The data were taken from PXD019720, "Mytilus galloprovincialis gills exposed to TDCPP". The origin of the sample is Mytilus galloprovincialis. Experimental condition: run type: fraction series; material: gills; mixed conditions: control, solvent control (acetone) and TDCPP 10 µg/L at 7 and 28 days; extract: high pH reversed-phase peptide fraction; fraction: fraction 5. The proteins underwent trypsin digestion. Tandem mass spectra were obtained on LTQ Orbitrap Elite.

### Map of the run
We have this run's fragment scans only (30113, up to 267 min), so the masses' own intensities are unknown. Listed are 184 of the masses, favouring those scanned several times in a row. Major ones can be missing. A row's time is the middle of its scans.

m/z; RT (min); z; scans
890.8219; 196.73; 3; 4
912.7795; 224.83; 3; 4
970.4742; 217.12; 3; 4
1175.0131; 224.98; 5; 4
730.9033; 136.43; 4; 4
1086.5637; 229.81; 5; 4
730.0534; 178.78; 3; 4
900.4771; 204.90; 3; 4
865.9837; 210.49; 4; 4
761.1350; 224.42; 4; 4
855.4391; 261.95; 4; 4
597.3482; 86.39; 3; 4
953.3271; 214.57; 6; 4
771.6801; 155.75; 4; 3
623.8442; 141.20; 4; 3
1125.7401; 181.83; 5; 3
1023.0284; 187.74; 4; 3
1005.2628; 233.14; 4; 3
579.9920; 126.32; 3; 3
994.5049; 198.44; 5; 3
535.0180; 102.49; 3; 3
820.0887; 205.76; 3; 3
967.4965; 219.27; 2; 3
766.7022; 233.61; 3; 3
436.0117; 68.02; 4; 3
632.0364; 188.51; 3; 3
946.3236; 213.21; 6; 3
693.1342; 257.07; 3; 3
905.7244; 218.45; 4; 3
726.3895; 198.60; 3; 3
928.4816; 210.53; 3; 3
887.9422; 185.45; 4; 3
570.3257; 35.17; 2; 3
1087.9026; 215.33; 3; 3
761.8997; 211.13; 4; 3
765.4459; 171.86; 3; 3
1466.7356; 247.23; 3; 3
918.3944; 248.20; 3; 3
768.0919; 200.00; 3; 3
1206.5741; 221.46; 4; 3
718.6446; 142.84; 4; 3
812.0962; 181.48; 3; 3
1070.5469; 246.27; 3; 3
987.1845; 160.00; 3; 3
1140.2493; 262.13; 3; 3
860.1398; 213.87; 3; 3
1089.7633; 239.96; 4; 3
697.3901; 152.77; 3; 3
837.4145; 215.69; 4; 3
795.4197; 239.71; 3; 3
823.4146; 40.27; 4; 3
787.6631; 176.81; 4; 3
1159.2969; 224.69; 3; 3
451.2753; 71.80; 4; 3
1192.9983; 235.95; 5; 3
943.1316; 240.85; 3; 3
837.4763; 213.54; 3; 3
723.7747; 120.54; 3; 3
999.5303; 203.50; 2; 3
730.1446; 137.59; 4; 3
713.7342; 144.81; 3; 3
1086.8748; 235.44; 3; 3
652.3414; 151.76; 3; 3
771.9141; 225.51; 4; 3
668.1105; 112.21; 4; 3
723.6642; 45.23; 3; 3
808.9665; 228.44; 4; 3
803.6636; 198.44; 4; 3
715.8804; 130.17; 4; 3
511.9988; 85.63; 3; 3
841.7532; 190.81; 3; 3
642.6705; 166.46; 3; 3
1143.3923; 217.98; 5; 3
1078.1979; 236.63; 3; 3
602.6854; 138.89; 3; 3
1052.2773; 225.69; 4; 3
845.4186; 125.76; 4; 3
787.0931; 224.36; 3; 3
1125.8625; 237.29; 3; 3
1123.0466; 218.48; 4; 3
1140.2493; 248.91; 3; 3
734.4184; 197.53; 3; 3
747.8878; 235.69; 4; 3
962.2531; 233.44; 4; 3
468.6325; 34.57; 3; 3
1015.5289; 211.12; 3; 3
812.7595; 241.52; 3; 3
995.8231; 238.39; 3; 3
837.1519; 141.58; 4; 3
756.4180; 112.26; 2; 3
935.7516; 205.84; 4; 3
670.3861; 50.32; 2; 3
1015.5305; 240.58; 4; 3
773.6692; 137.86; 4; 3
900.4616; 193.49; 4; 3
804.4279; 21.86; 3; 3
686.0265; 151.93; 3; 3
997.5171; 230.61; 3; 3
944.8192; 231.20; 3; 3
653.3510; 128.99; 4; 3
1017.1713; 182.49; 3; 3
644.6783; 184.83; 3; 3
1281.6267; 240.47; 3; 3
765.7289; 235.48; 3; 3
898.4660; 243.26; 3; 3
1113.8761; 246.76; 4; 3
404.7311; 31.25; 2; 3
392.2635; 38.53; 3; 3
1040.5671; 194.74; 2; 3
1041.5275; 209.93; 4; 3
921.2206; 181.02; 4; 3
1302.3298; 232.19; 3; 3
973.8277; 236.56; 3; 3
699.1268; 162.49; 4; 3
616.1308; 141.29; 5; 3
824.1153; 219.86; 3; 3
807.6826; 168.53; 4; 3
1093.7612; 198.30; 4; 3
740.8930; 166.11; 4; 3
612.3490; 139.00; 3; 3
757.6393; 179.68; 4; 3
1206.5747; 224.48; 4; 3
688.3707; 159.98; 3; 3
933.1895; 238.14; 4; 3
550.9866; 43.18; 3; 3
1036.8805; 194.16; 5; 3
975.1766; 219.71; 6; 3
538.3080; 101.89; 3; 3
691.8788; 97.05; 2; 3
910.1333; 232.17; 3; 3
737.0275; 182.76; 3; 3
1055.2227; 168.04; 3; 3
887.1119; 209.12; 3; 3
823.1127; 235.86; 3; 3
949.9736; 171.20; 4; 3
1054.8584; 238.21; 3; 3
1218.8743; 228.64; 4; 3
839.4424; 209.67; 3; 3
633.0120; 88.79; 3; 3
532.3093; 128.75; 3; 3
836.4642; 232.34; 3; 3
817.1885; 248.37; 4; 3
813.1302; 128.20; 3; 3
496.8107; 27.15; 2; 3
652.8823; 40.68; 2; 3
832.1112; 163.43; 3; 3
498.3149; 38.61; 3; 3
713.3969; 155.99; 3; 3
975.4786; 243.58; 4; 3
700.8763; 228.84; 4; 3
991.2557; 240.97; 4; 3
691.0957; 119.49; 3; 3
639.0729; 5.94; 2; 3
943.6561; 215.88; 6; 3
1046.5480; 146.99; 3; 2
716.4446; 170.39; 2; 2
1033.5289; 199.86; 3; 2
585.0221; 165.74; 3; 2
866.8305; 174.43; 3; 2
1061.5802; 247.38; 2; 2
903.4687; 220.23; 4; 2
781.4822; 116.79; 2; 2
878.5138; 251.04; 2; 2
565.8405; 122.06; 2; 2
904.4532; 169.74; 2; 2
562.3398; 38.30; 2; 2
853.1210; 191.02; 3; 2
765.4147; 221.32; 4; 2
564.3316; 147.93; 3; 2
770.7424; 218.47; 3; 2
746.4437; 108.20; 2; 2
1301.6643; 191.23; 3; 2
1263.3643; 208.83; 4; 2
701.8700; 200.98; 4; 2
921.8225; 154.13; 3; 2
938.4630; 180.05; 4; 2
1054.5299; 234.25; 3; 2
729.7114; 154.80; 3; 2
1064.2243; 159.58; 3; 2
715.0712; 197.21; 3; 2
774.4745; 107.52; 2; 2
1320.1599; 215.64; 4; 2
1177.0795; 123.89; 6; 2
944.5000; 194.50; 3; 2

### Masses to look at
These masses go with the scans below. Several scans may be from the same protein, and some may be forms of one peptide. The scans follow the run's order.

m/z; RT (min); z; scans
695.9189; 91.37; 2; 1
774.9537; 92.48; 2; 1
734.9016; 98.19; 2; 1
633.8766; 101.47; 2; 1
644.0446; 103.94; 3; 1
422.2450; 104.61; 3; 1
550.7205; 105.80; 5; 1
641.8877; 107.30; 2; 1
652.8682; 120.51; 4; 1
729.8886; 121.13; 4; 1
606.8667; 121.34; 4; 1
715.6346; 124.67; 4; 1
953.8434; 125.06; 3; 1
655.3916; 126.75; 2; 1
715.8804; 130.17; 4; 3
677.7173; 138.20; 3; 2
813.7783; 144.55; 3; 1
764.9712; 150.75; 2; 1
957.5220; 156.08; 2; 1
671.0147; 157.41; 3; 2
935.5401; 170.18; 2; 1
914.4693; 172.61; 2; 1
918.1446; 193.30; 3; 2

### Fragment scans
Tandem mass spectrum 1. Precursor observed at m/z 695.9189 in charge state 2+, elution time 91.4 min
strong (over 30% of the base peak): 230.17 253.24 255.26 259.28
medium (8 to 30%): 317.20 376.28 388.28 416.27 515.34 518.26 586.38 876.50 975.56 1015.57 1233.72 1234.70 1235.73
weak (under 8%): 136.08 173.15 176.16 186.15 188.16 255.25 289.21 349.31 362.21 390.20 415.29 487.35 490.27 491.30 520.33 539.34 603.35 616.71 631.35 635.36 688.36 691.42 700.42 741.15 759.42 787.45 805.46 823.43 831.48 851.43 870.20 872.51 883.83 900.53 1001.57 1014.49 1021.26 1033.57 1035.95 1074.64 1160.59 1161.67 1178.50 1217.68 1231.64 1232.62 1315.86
Match: [TMT6plex]-SVVANSLDK[TMT6plex] - 0.99
From: UDP-glucuronosyltransferase (MGAL_10B065556, A0A8B6BL29)
Fragment annotation:
230.17  whole tag
289.21  a1
317.20  b1
376.28  y1
388.28  a2
416.27  b2
487.35  a3
491.30  y2
515.34  b3
586.38  b4
691.42  y4
700.42  b5
787.45  b6
805.46  y5
876.50  y6
900.53  b7
975.56  y7
1015.57  b8
1074.64  y8

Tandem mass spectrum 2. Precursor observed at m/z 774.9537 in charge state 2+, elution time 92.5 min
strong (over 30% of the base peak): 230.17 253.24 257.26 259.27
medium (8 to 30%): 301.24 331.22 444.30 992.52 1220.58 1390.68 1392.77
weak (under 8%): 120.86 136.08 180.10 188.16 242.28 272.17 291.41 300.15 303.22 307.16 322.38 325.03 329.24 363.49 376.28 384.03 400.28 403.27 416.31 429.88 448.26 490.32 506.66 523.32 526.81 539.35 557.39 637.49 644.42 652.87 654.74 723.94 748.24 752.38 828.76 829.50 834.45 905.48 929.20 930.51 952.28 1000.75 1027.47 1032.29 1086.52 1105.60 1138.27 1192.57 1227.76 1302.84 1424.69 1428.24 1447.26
Match: [TMT6plex]-TLLSANTENK[TMT6plex] - 0.99
From: Calpain-5 (MGAL_10B035565, A0A8B6C5I5)
Fragment annotation:
230.17  whole tag
303.22  a1
331.22  b1
376.28  y1
416.31  a2
444.30  b2
490.32  y2
557.39  b3
644.42  b4
829.50  b6
834.45  y5
905.48  y6
992.52  y7
1105.60  y8

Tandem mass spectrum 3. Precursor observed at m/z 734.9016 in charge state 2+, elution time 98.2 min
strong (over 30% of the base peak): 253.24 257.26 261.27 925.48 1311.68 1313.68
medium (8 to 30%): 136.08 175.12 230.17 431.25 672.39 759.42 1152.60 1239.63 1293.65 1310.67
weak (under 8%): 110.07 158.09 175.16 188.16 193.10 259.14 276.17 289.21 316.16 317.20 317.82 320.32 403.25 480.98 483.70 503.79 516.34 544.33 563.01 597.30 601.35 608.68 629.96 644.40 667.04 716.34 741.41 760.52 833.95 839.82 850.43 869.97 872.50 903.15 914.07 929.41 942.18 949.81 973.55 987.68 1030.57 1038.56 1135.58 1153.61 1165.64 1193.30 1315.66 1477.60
Match: [TMT6plex]-SNIGASITGYTR - 0.99
From: Cathepsin L (MGAL_10B040141, A0A8B6E8W0)
Fragment annotation:
136.08  Imm-Y
158.09  y1-NH3
175.12  y1
230.17  whole tag
259.14  y2-NH3
276.17  y2
289.21  a1
317.20  b1
403.25  a2
431.25  b2
516.34  a3
544.33  b3
597.30  y5
601.35  b4
644.40  a5
672.39  b5
741.41  b6-H2O
759.42  b6
850.43  y8-H2O
872.50  b7
925.48  y9
973.55  b8
1030.57  b9
1038.56  y10
1135.58  y11-NH3
1152.60  y11

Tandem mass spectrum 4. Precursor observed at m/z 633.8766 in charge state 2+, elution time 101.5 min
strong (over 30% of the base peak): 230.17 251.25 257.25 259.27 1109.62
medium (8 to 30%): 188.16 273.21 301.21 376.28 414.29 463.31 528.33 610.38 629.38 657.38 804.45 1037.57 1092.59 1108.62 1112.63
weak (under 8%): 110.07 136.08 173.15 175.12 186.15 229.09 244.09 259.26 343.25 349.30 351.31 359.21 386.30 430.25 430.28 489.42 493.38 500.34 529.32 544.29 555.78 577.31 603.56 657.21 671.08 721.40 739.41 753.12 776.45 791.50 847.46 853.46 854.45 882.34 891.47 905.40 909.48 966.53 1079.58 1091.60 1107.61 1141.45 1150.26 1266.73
Match: [TMT6plex]-ALNEFSK[TMT6plex] - 0.99
From: Programmed cell death 6-interacting protein (MGAL_10B068196, A0A8B6D9E3)
Fragment annotation:
230.17  whole tag
273.21  a1
301.21  b1
376.28  y1
386.30  a2
414.29  b2
463.31  y2
500.34  a3
528.33  b3
610.38  y3
629.38  a4
657.38  b4
721.40  y4-H2O
739.41  y4
776.45  a5
804.45  b5
853.46  y5
891.47  b6

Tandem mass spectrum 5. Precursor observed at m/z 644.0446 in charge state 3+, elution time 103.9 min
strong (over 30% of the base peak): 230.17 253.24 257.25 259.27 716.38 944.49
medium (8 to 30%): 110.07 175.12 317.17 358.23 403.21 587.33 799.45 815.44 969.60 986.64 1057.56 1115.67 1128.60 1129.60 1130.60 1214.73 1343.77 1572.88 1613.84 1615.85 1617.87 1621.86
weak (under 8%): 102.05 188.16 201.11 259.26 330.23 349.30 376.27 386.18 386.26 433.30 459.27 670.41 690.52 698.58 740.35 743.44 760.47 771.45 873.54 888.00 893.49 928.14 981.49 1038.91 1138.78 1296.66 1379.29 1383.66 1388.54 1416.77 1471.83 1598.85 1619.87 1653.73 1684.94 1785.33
Match: [TMT6plex]-QTQEVELIK[TMT6plex]PMR - 0.99
From: Programmed cell death 6-interacting protein (MGAL_10B068196, A0A8B6D9E3)
Fragment annotation:
102.05  Imm-E
175.12  y1
230.17  whole tag
330.23  a1
358.23  b1
386.18  y3-NH3
403.21  y3
459.27  b2
587.33  b3
716.38  b4
743.44  y4-NH3
760.47  y4
815.44  b5
873.54  y5
944.49  b6
969.60  y6-NH3
986.64  y6
1057.56  b7
1115.67  y7
1214.73  y8
1343.77  y9
1471.83  y10
1572.88  y11

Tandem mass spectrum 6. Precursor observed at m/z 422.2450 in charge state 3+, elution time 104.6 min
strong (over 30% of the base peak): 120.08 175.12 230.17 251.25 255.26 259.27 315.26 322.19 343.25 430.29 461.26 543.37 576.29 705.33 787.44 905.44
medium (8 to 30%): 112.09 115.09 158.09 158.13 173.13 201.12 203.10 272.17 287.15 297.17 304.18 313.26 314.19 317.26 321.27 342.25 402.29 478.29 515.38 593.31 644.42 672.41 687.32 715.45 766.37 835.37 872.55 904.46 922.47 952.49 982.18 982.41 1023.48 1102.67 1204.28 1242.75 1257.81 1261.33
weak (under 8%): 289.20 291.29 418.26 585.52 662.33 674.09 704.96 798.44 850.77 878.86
Match: [TMT6plex]-ISLEDFRR - 0.99
From: EF-hand domain-containing protein 1 (MGAL_10B034900, A0A8B6DR40)
Fragment annotation:
112.09  Imm-R-NH3
120.08  Imm-F
158.09  y1-NH3
173.13  int. SL-CO
175.12  y1
201.12  int. SL
230.17  whole tag
304.18  int. FR
314.19  y2-NH3
315.26  a1
343.25  b1
402.29  a2
430.29  b2
461.26  y3-NH3
478.29  y3
515.38  a3
543.37  b3
576.29  y4-NH3
593.31  y4
644.42  a4
672.41  b4
705.33  y5-NH3
787.44  b5
904.46  y7-H2O
905.44  y7-NH3
922.47  y7

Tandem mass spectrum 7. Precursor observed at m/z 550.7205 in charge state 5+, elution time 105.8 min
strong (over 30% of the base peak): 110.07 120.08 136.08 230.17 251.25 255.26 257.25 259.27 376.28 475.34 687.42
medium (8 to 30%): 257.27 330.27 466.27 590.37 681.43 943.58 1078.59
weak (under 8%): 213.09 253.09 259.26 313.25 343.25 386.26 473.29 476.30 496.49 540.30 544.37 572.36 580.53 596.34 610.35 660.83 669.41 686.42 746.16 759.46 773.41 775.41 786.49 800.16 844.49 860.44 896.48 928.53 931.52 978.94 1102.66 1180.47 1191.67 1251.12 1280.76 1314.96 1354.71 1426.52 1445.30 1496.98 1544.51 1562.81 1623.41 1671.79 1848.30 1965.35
Match: [TMT6plex]-K[TMT6plex]DNDFIYHDK[TMT6plex]VPDVK[TMT6plex] - 0.98
From: Programmed cell death 6-interacting protein (MGAL_10B068196, A0A8B6D9E3)
Fragment annotation:
110.07  Imm-H
120.08  Imm-F
136.08  Imm-Y
213.09  int. PD
230.17  whole tag
253.09  int. HD
376.28  y1
466.27  b4 2+
473.29  int. DK[TMT6plex]
475.34  y2
572.36  y3-H2O
590.37  y3
596.34  b6 2+
610.35  int. HDK[TMT6plex]
669.41  y4-H2O
687.42  y4
786.49  y5
931.52  b4
1078.59  b5
1191.67  b6

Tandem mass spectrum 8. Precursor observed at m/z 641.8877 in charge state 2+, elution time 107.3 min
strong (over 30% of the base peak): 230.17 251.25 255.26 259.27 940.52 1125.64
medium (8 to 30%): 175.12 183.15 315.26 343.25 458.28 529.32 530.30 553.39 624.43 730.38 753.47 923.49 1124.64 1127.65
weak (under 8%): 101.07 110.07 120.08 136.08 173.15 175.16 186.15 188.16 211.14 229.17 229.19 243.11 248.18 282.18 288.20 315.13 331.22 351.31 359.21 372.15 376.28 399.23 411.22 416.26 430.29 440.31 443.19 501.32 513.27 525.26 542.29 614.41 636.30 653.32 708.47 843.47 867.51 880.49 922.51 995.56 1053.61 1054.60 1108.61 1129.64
Match: [TMT6plex]-LPIAENQIR - 0.99
From: Programmed cell death 6-interacting protein (MGAL_10B068196, A0A8B6D9E3)
Fragment annotation:
101.07  Imm-Q
175.12  y1
230.17  whole tag
282.18  int. PIA
288.20  y2
315.13  int. AEN
315.26  a1
343.25  b1
372.15  int. ENQ
399.23  y3-NH3
411.22  int. PIAE
416.26  y3
440.31  b2
443.19  int. AENQ
513.27  y4-NH3
525.26  int. PIAEN
530.30  y4
553.39  b3
624.43  b4
653.32  int. PIAENQ
730.38  y6
753.47  b5
843.47  y7
867.51  b6
922.51  y8-H2O
923.49  y8-NH3
940.52  y8
995.56  b7

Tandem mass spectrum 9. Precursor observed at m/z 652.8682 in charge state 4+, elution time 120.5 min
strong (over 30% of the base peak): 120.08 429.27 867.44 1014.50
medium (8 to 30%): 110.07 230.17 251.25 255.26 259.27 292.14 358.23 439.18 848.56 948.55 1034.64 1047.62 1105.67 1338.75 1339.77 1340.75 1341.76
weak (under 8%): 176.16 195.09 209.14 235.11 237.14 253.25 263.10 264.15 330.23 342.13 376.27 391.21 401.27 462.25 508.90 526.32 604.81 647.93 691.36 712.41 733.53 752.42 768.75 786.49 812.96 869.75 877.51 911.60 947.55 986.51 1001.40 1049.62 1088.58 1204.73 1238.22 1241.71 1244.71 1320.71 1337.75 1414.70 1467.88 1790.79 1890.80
Match: [TMT6plex]-QAPPEDFVPGHVAWDK[TMT6plex]K[TMT6plex] - 0.99
From: EF-hand domain-containing protein 1 (MGAL_10B034900, A0A8B6DR40)
Fragment annotation:
110.07  Imm-H
120.08  Imm-F
195.09  int. GH
209.14  int. HV-CO
230.17  whole tag
235.11  int. DF-CO
237.14  int. HV
263.10  int. DF
292.14  int. PGH
330.23  a1
342.13  int. PED
358.23  b1
376.27  y1
391.21  int. VPGH
401.27  a2
429.27  b2
439.18  int. PPED
462.25  int. PGHVA
526.32  b3
733.53  y2
752.42  b5
848.56  y3
867.44  b6
986.51  a7
1014.50  b7
1034.64  y4
1105.67  y5
1204.73  y6

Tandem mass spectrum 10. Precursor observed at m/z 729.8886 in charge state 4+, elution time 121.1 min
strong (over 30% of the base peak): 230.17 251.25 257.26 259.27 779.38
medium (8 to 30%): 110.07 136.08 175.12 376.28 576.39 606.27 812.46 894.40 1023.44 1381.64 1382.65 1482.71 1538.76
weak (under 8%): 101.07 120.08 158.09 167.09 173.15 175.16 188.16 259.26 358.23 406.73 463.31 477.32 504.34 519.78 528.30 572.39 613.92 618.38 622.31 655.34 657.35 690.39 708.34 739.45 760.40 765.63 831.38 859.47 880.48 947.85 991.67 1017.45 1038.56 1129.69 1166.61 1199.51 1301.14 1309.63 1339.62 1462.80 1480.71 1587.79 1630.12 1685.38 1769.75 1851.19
Match: [TMT6plex]-QLFH[Carbamidomethyl]PEQLVTGK[TMT6plex]EDAANNYAR - 0.90
From: a variant or close relative of Tubulin alpha chain (MGAL_10B003789, A0A8B6G8A7)
Fragment annotation:
101.07  Imm-Q
110.07  Imm-H
120.08  Imm-F
136.08  Imm-Y
158.09  y1-NH3
175.12  y1
230.17  whole tag
358.23  b1
406.73  b4 2+
519.78  b6 2+
618.38  b3
708.34  y6
760.40  b11-NH3 2+
779.38  y7
812.46  b4
894.40  y8
1023.44  y9
1038.56  b6
1166.61  b7
1538.76  y12

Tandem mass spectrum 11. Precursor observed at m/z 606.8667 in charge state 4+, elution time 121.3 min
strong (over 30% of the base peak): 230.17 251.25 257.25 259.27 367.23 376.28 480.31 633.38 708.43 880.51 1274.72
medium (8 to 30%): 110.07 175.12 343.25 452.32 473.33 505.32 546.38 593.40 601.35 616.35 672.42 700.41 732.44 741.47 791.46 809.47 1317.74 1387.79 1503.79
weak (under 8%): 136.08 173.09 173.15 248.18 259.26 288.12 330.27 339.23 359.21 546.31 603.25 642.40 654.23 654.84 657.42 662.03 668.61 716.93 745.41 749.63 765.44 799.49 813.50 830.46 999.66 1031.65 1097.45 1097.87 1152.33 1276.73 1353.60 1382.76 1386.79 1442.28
Match: [TMT6plex]-HILDTAIGADK[TMT6plex]VVQEK[TMT6plex] - 0.99
From: Programmed cell death 6-interacting protein (MGAL_10B068196, A0A8B6D9E3)
Fragment annotation:
110.07  Imm-H
230.17  whole tag
288.12  int. DTA
339.23  a1
367.23  b1
376.28  y1
452.32  a2
480.31  b2
505.32  y2
593.40  b3
601.35  int. GADK[TMT6plex]
616.35  y3-NH3
633.38  y3
708.43  b4
732.44  y4
791.46  b5-H2O
799.49  y11-H2O 2+
809.47  b5
813.50  y5-H2O
880.51  b6

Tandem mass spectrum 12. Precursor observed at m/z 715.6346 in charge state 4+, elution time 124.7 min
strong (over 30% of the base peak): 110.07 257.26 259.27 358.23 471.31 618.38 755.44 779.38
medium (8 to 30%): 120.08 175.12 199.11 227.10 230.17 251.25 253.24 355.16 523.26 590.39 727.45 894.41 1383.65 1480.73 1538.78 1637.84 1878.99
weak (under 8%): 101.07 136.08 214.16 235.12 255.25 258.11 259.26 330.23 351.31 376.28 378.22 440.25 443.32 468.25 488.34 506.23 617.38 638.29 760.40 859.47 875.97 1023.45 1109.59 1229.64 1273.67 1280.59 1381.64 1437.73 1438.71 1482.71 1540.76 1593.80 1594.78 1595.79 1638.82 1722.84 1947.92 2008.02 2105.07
Relative to scan 10, the neutral mass is about 57.02 Da lighter. The peaks in common include scan 10's b1, b3, y1, y7, y8, y9 and y12. Moved by the same mass, divided by the ion's charge: scan 10's b4 to 755.44, b4 2+ to 378.22, b7 to 1109.59.
Match: [TMT6plex]-QLFHPEQLVTGK[TMT6plex]EDAANNYAR - 0.99
From: a variant or close relative of Tubulin alpha chain (MGAL_10B003789, A0A8B6G8A7)
Fragment annotation:
101.07  Imm-Q
110.07  Imm-H
120.08  Imm-F
136.08  Imm-Y
175.12  y1
199.11  int. PE-CO
227.10  int. PE
230.17  whole tag
235.12  int. HP
258.11  int. EQ
330.23  a1
355.16  int. PEQ
358.23  b1
378.22  b4 2+
443.32  a2
468.25  int. PEQL
471.31  b2
506.23  y4-NH3
523.26  y4
590.39  a3
618.38  b3
727.45  a4
755.44  b4
779.38  y7
875.97  y14 2+
894.41  y8
1023.45  y9
1109.59  b7
1437.73  y11
1538.78  y12
1637.84  y13
1878.99  y15
2008.02  y16
2105.07  y17

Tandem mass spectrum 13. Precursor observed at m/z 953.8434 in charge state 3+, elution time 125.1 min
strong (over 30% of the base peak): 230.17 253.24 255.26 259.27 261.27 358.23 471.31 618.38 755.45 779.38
The same neutral mass as scan 12, in a different charge state and at about the same time. Recurring here: that scan's b1, b2, b3, b4 and y7.
Match: [TMT6plex]-QLFHPEQLVTGK[TMT6plex]EDAANNYAR - 0.90
From: a variant or close relative of Tubulin alpha chain (MGAL_10B003789, A0A8B6G8A7)
Fragment annotation:
230.17  whole tag
358.23  b1
471.31  b2
618.38  b3
755.45  b4
779.38  y7

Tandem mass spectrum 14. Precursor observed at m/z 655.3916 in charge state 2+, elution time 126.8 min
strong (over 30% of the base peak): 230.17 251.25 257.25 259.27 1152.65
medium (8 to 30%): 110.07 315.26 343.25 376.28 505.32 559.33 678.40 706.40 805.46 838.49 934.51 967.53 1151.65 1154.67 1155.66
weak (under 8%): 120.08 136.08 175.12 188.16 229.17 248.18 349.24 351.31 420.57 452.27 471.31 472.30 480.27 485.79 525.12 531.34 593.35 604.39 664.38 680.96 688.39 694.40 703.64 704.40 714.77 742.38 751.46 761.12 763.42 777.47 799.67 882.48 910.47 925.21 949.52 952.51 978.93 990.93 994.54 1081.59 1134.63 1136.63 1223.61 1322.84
Match: [TMT6plex]-IESFVEK[TMT6plex] - 0.90
From: UDP-glucuronosyltransferase (MGAL_10B065556, A0A8B6BL29)
Fragment annotation:
120.08  Imm-F
230.17  whole tag
315.26  a1
343.25  b1
376.28  y1
472.30  b2
505.32  y2
531.34  a3
559.33  b3
604.39  y3
678.40  a4
688.39  b4-H2O
706.40  b4
751.46  y4
777.47  a5
805.46  b5
838.49  y5
934.51  b6
949.52  y6-H2O
967.53  y6

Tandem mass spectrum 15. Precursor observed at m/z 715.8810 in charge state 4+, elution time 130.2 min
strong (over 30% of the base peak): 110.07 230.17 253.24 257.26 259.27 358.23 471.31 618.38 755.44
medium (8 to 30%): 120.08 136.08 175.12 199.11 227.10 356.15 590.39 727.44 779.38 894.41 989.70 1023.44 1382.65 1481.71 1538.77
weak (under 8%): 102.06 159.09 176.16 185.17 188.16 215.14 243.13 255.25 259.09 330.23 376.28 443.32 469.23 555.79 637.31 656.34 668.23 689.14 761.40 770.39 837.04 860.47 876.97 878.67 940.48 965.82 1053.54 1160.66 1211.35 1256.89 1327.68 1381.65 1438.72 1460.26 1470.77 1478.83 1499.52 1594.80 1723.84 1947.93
Against scan 12, this peptide measures about 0.99 Da heavier. The peaks in common include scan 12's b2, b3, b4, y1, y7, y8, y9 and y12.
Match: [TMT6plex]-QLFHPEQ[Deamidated]LVTGK[TMT6plex]EDAANNYAR - 0.95
From: a variant or close relative of Tubulin alpha chain (MGAL_10B003789, A0A8B6G8A7)
Fragment annotation:
102.06  Imm-E
110.07  Imm-H
120.08  Imm-F
136.08  Imm-Y
175.12  y1
199.11  int. PE-CO
215.14  int. Q[Deamidated]L-CO
227.10  int. PE
230.17  whole tag
243.13  int. Q[Deamidated]L
259.09  int. EQ[Deamidated]
330.23  a1
356.15  int. PEQ[Deamidated]
358.23  b1
443.32  a2
469.23  int. PEQ[Deamidated]L
471.31  b2
555.79  b7 2+
590.39  a3
618.38  b3
637.31  y5
727.44  a4
755.44  b4
779.38  y7
894.41  y8
940.48  y15 2+
1023.44  y9
1053.54  y17 2+
1538.77  y12

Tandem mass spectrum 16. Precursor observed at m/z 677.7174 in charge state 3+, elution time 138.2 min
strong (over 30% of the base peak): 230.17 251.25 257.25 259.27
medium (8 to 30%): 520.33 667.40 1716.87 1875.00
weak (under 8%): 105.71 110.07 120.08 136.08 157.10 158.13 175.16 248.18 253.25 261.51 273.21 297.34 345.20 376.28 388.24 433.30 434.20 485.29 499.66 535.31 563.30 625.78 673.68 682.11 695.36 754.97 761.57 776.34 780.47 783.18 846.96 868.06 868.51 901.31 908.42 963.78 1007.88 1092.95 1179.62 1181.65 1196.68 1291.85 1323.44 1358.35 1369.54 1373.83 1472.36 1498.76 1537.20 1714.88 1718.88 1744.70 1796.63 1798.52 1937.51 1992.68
Match: [TMT6plex]-DAFDK[TMT6plex]ESLFSGK[TMT6plex] - 0.90
From: Programmed cell death 6-interacting protein (MGAL_10B068196, A0A8B6D9E3)
Fragment annotation:
120.08  Imm-F
230.17  whole tag
345.20  b1
376.28  y1
388.24  a2
433.30  y2
520.33  y3
535.31  a3
563.30  b3
667.40  y4

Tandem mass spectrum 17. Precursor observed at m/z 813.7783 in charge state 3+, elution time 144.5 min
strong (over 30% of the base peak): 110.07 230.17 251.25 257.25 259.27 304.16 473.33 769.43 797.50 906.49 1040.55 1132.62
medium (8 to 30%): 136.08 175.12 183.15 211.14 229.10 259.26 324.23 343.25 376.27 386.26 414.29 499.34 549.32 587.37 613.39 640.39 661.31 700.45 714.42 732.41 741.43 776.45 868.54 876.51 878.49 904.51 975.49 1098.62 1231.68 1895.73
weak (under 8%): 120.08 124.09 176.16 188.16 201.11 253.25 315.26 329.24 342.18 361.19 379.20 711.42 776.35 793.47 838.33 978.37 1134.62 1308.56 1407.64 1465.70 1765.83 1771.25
Match: [TMT6plex]-VGINYQPPTTVPGGDLAQVQR - 0.99
From: a variant or close relative of Tubulin alpha chain (MGAL_10B003789, A0A8B6G8A7)
Fragment annotation:
136.08  Imm-Y
175.12  y1
230.17  whole tag
329.24  b1
386.26  b2
499.34  b3
613.39  b4
714.42  y6
776.45  b5
876.51  a6
904.51  b6
1040.55  y10
Further peaks fit a co-eluting peptide: [TMT6plex]-IAPEEHPILLTEAPLNPK[TMT6plex] (3+, m/z 814.15): y1 376.27, b2 414.29, y2 473.33, y3 587.37, b4 640.39, y4 700.45, b5 769.43, y5 797.50, b6 906.49

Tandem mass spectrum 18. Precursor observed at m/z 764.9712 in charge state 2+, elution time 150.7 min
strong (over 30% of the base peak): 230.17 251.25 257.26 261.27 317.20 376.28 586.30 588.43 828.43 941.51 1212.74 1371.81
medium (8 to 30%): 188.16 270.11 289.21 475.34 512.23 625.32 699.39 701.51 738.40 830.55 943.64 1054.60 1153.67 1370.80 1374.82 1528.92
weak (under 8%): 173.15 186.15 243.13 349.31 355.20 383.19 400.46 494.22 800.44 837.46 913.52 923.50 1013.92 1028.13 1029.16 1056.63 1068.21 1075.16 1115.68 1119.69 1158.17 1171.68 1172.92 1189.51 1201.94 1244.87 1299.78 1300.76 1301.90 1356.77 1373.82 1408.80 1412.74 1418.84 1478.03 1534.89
Match: [TMT6plex]-SPGDLEILVK[TMT6plex] - 0.99
From: EF-hand domain-containing protein 1 (MGAL_10B034900, A0A8B6DR40)
Fragment annotation:
230.17  whole tag
243.13  int. LE
270.11  int. PGD
289.21  a1
317.20  b1
376.28  y1
383.19  int. PGDL
475.34  y2
512.23  int. PGDLE
586.30  b4
588.43  y3
625.32  int. PGDLEI
699.39  b5
701.51  y4
800.44  a6
828.43  b6
830.55  y5
913.52  a7
923.50  b7-H2O
941.51  b7
943.64  y6
1054.60  b8
1115.68  y8
1153.67  b9
1212.74  y9

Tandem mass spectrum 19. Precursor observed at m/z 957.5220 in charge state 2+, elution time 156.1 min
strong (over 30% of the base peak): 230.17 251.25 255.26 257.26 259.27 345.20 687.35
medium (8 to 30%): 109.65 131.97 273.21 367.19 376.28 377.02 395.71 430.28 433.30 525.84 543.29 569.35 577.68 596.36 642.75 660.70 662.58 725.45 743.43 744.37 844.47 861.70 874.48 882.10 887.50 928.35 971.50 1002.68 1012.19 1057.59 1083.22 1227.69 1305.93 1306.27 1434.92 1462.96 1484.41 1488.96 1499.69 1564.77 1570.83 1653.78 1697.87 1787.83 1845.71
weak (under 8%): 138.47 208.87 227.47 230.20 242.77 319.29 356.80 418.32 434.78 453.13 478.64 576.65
Match: [TMT6plex]-DLNN[Deamidated]GINVTFYGK[TMT6plex] - 0.95
From: EF-hand domain-containing protein 1 (MGAL_10B034900, A0A8B6DR40)
Fragment annotation:
230.17  whole tag
345.20  b1
376.28  y1
430.28  a2
433.30  y2
596.36  y3
687.35  b4
743.43  y4
744.37  b5
844.47  y5
971.50  b7
1057.59  y7
1227.69  y9

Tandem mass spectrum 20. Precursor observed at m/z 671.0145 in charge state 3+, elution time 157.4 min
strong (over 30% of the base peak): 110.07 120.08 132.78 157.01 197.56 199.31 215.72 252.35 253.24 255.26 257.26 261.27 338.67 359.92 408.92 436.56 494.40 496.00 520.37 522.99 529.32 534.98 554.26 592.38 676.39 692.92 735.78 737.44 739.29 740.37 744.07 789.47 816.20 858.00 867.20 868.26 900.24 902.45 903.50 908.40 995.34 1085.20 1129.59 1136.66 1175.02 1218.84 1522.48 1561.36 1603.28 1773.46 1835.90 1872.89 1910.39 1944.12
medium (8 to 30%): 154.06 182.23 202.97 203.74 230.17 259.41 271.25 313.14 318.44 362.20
Match: [TMT6plex]-GIEFLNSITSEGTSGNR - 0.90
From: Calpain-5 (MGAL_10B035565, A0A8B6C5I5)
Fragment annotation:
120.08  Imm-F
230.17  whole tag
529.32  b3
676.39  b4
789.47  b5
903.50  b6
908.40  y9

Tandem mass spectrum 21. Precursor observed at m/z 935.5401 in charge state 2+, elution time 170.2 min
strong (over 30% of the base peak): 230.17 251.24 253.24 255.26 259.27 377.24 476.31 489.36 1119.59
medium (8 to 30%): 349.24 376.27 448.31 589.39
Match: [TMT6plex]-FVITNADEYVLK[TMT6plex] - 0.99
From: EF-hand domain-containing protein 1 (MGAL_10B034900, A0A8B6DR40)
Fragment annotation:
230.17  whole tag
349.24  a1
376.27  y1
377.24  b1
448.31  a2
476.31  b2
489.36  y2
589.39  b3
1119.59  b8

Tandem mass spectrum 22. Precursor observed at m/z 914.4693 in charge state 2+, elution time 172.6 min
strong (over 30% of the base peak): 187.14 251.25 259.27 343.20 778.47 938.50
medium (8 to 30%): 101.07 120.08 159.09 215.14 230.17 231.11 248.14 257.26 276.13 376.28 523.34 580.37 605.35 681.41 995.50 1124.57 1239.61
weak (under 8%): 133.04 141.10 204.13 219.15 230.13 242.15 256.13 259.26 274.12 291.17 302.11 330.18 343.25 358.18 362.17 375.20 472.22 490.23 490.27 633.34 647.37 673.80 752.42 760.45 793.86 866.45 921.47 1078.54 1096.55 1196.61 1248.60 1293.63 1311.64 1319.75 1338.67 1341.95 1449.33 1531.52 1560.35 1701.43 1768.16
Match: TIQFVDWC[Carbamidomethyl]PTGFK[TMT6plex] - 0.99
From: Tubulin alpha chain (MGAL_10B003789, A0A8B6G8A7)
Fragment annotation:
101.07  Imm-Q
120.08  Imm-F
133.04  Imm-C(cam)
159.09  Imm-W
187.14  a2
215.14  b2
230.17  whole tag
242.15  int. IQ
248.14  int. QF-CO
256.13  int. PTG
274.12  int. DW-CO
276.13  int. QF
302.11  int. DW
343.20  b3
362.17  int. FVD
375.20  int. QFV
376.28  y1
490.23  int. QFVD
490.27  b4
523.34  y2
580.37  y3
681.41  y4
760.45  y5-H2O
778.47  y5
921.47  y6-NH3
938.50  y6
1124.57  y7
1239.61  y8
1338.67  y9

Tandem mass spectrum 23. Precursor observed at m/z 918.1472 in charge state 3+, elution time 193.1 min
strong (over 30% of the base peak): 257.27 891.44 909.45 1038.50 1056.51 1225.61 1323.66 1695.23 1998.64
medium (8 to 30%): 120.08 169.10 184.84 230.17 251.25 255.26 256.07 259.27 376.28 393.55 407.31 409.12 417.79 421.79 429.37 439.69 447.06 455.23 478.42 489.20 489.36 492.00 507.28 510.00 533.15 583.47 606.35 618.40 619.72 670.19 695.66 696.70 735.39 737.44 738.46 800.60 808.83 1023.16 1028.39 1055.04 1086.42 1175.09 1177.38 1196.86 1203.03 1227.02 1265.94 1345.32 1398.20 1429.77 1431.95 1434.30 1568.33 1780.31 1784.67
Match: [TMT6plex]-YNVESSFPAVVMELSDHEIK[TMT6plex] - 0.90
From: EF-hand domain-containing protein 1 (MGAL_10B034900, A0A8B6DR40)
Fragment annotation:
120.08  Imm-F
230.17  whole tag
376.28  y1
489.36  y2
507.28  b2
606.35  b3
618.40  y3
735.39  b4
737.44  y4-H2O
891.44  b6-H2O
909.45  b6
1038.50  b7-H2O
1056.51  b7
1323.66  b10
1429.77  y10

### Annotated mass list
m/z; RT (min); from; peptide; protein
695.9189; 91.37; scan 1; [TMT6plex]-SVVANSLDK[TMT6plex]; UDP-glucuronosyltransferase (A0A8B6BL29)
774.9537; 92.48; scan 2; [TMT6plex]-TLLSANTENK[TMT6plex]; Calpain-5 (A0A8B6C5I5)
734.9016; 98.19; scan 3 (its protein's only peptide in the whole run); [TMT6plex]-SNIGASITGYTR; Cathepsin L (A0A8B6E8W0) (rests on one peptide)
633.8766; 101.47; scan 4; [TMT6plex]-ALNEFSK[TMT6plex]; Programmed cell death 6-interacting protein (A0A8B6D9E3)
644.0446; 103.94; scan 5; [TMT6plex]-QTQEVELIK[TMT6plex]PMR; Programmed cell death 6-interacting protein (A0A8B6D9E3)
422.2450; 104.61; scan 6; [TMT6plex]-ISLEDFRR; EF-hand domain-containing protein 1 (A0A8B6DR40)
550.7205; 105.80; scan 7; [TMT6plex]-K[TMT6plex]DNDFIYHDK[TMT6plex]VPDVK[TMT6plex]; Programmed cell death 6-interacting protein (A0A8B6D9E3)
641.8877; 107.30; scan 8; [TMT6plex]-LPIAENQIR; Programmed cell death 6-interacting protein (A0A8B6D9E3)
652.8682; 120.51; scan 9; [TMT6plex]-QAPPEDFVPGHVAWDK[TMT6plex]K[TMT6plex]; EF-hand domain-containing protein 1 (A0A8B6DR40)
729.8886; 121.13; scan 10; [TMT6plex]-QLFH[Carbamidomethyl]PEQLVTGK[TMT6plex]EDAANNYAR; a variant or close relative of Tubulin alpha chain (A0A8B6G8A7)
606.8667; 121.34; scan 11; [TMT6plex]-HILDTAIGADK[TMT6plex]VVQEK[TMT6plex]; Programmed cell death 6-interacting protein (A0A8B6D9E3)
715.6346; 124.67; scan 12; [TMT6plex]-QLFHPEQLVTGK[TMT6plex]EDAANNYAR; a variant or close relative of Tubulin alpha chain (A0A8B6G8A7)
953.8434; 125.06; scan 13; [TMT6plex]-QLFHPEQLVTGK[TMT6plex]EDAANNYAR; a variant or close relative of Tubulin alpha chain (A0A8B6G8A7)
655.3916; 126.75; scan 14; [TMT6plex]-IESFVEK[TMT6plex]; UDP-glucuronosyltransferase (A0A8B6BL29)
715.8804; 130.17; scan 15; [TMT6plex]-QLFHPEQ[Deamidated]LVTGK[TMT6plex]EDAANNYAR; a variant or close relative of Tubulin alpha chain (A0A8B6G8A7)
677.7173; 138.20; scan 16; [TMT6plex]-DAFDK[TMT6plex]ESLFSGK[TMT6plex]; Programmed cell death 6-interacting protein (A0A8B6D9E3)
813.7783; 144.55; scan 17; [TMT6plex]-VGINYQPPTTVPGGDLAQVQR; a variant or close relative of Tubulin alpha chain (A0A8B6G8A7)
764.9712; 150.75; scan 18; [TMT6plex]-SPGDLEILVK[TMT6plex]; EF-hand domain-containing protein 1 (A0A8B6DR40)
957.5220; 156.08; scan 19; [TMT6plex]-DLNN[Deamidated]GINVTFYGK[TMT6plex]; EF-hand domain-containing protein 1 (A0A8B6DR40)
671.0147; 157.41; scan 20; [TMT6plex]-GIEFLNSITSEGTSGNR; Calpain-5 (A0A8B6C5I5)
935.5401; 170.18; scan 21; [TMT6plex]-FVITNADEYVLK[TMT6plex]; EF-hand domain-containing protein 1 (A0A8B6DR40)
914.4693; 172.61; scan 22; TIQFVDWC[Carbamidomethyl]PTGFK[TMT6plex]; Tubulin alpha chain (A0A8B6G8A7)
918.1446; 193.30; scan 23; [TMT6plex]-YNVESSFPAVVMELSDHEIK[TMT6plex]; EF-hand domain-containing protein 1 (A0A8B6DR40)

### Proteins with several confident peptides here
- Scans 1 and 14: 2 peptides of UDP-glucuronosyltransferase (MGAL_10B065556, A0A8B6BL29). These scans cover residues 77-85 and 279-285 of its 514 residues.
- Scans 2 and 20: 2 peptides of Calpain-5 (MGAL_10B035565, A0A8B6C5I5). These scans cover residues 503-512 and 537-553 of its 1088 residues.
- Scans 4, 5, 7, 8, 11 and 16: 6 peptides of Programmed cell death 6-interacting protein (MGAL_10B068196, A0A8B6D9E3). These scans cover residues 11-22, 40-46, 80-88, 95-106, 314-328 and 500-515 of its 883 residues.
- Scans 6, 9, 18, 19, 21 and 23: 6 peptides of EF-hand domain-containing protein 1 (MGAL_10B034900, A0A8B6DR40). These scans cover residues 1229-1245, 1317-1329, 1454-1473, 1655-1666, 1705-1714 and 1782-1789 of its 1794 residues.
- Scans 10, 12, 13, 15, 17 and 22: 3 peptides of Tubulin alpha chain (MGAL_10B003789, A0A8B6G8A7) or of its close relatives.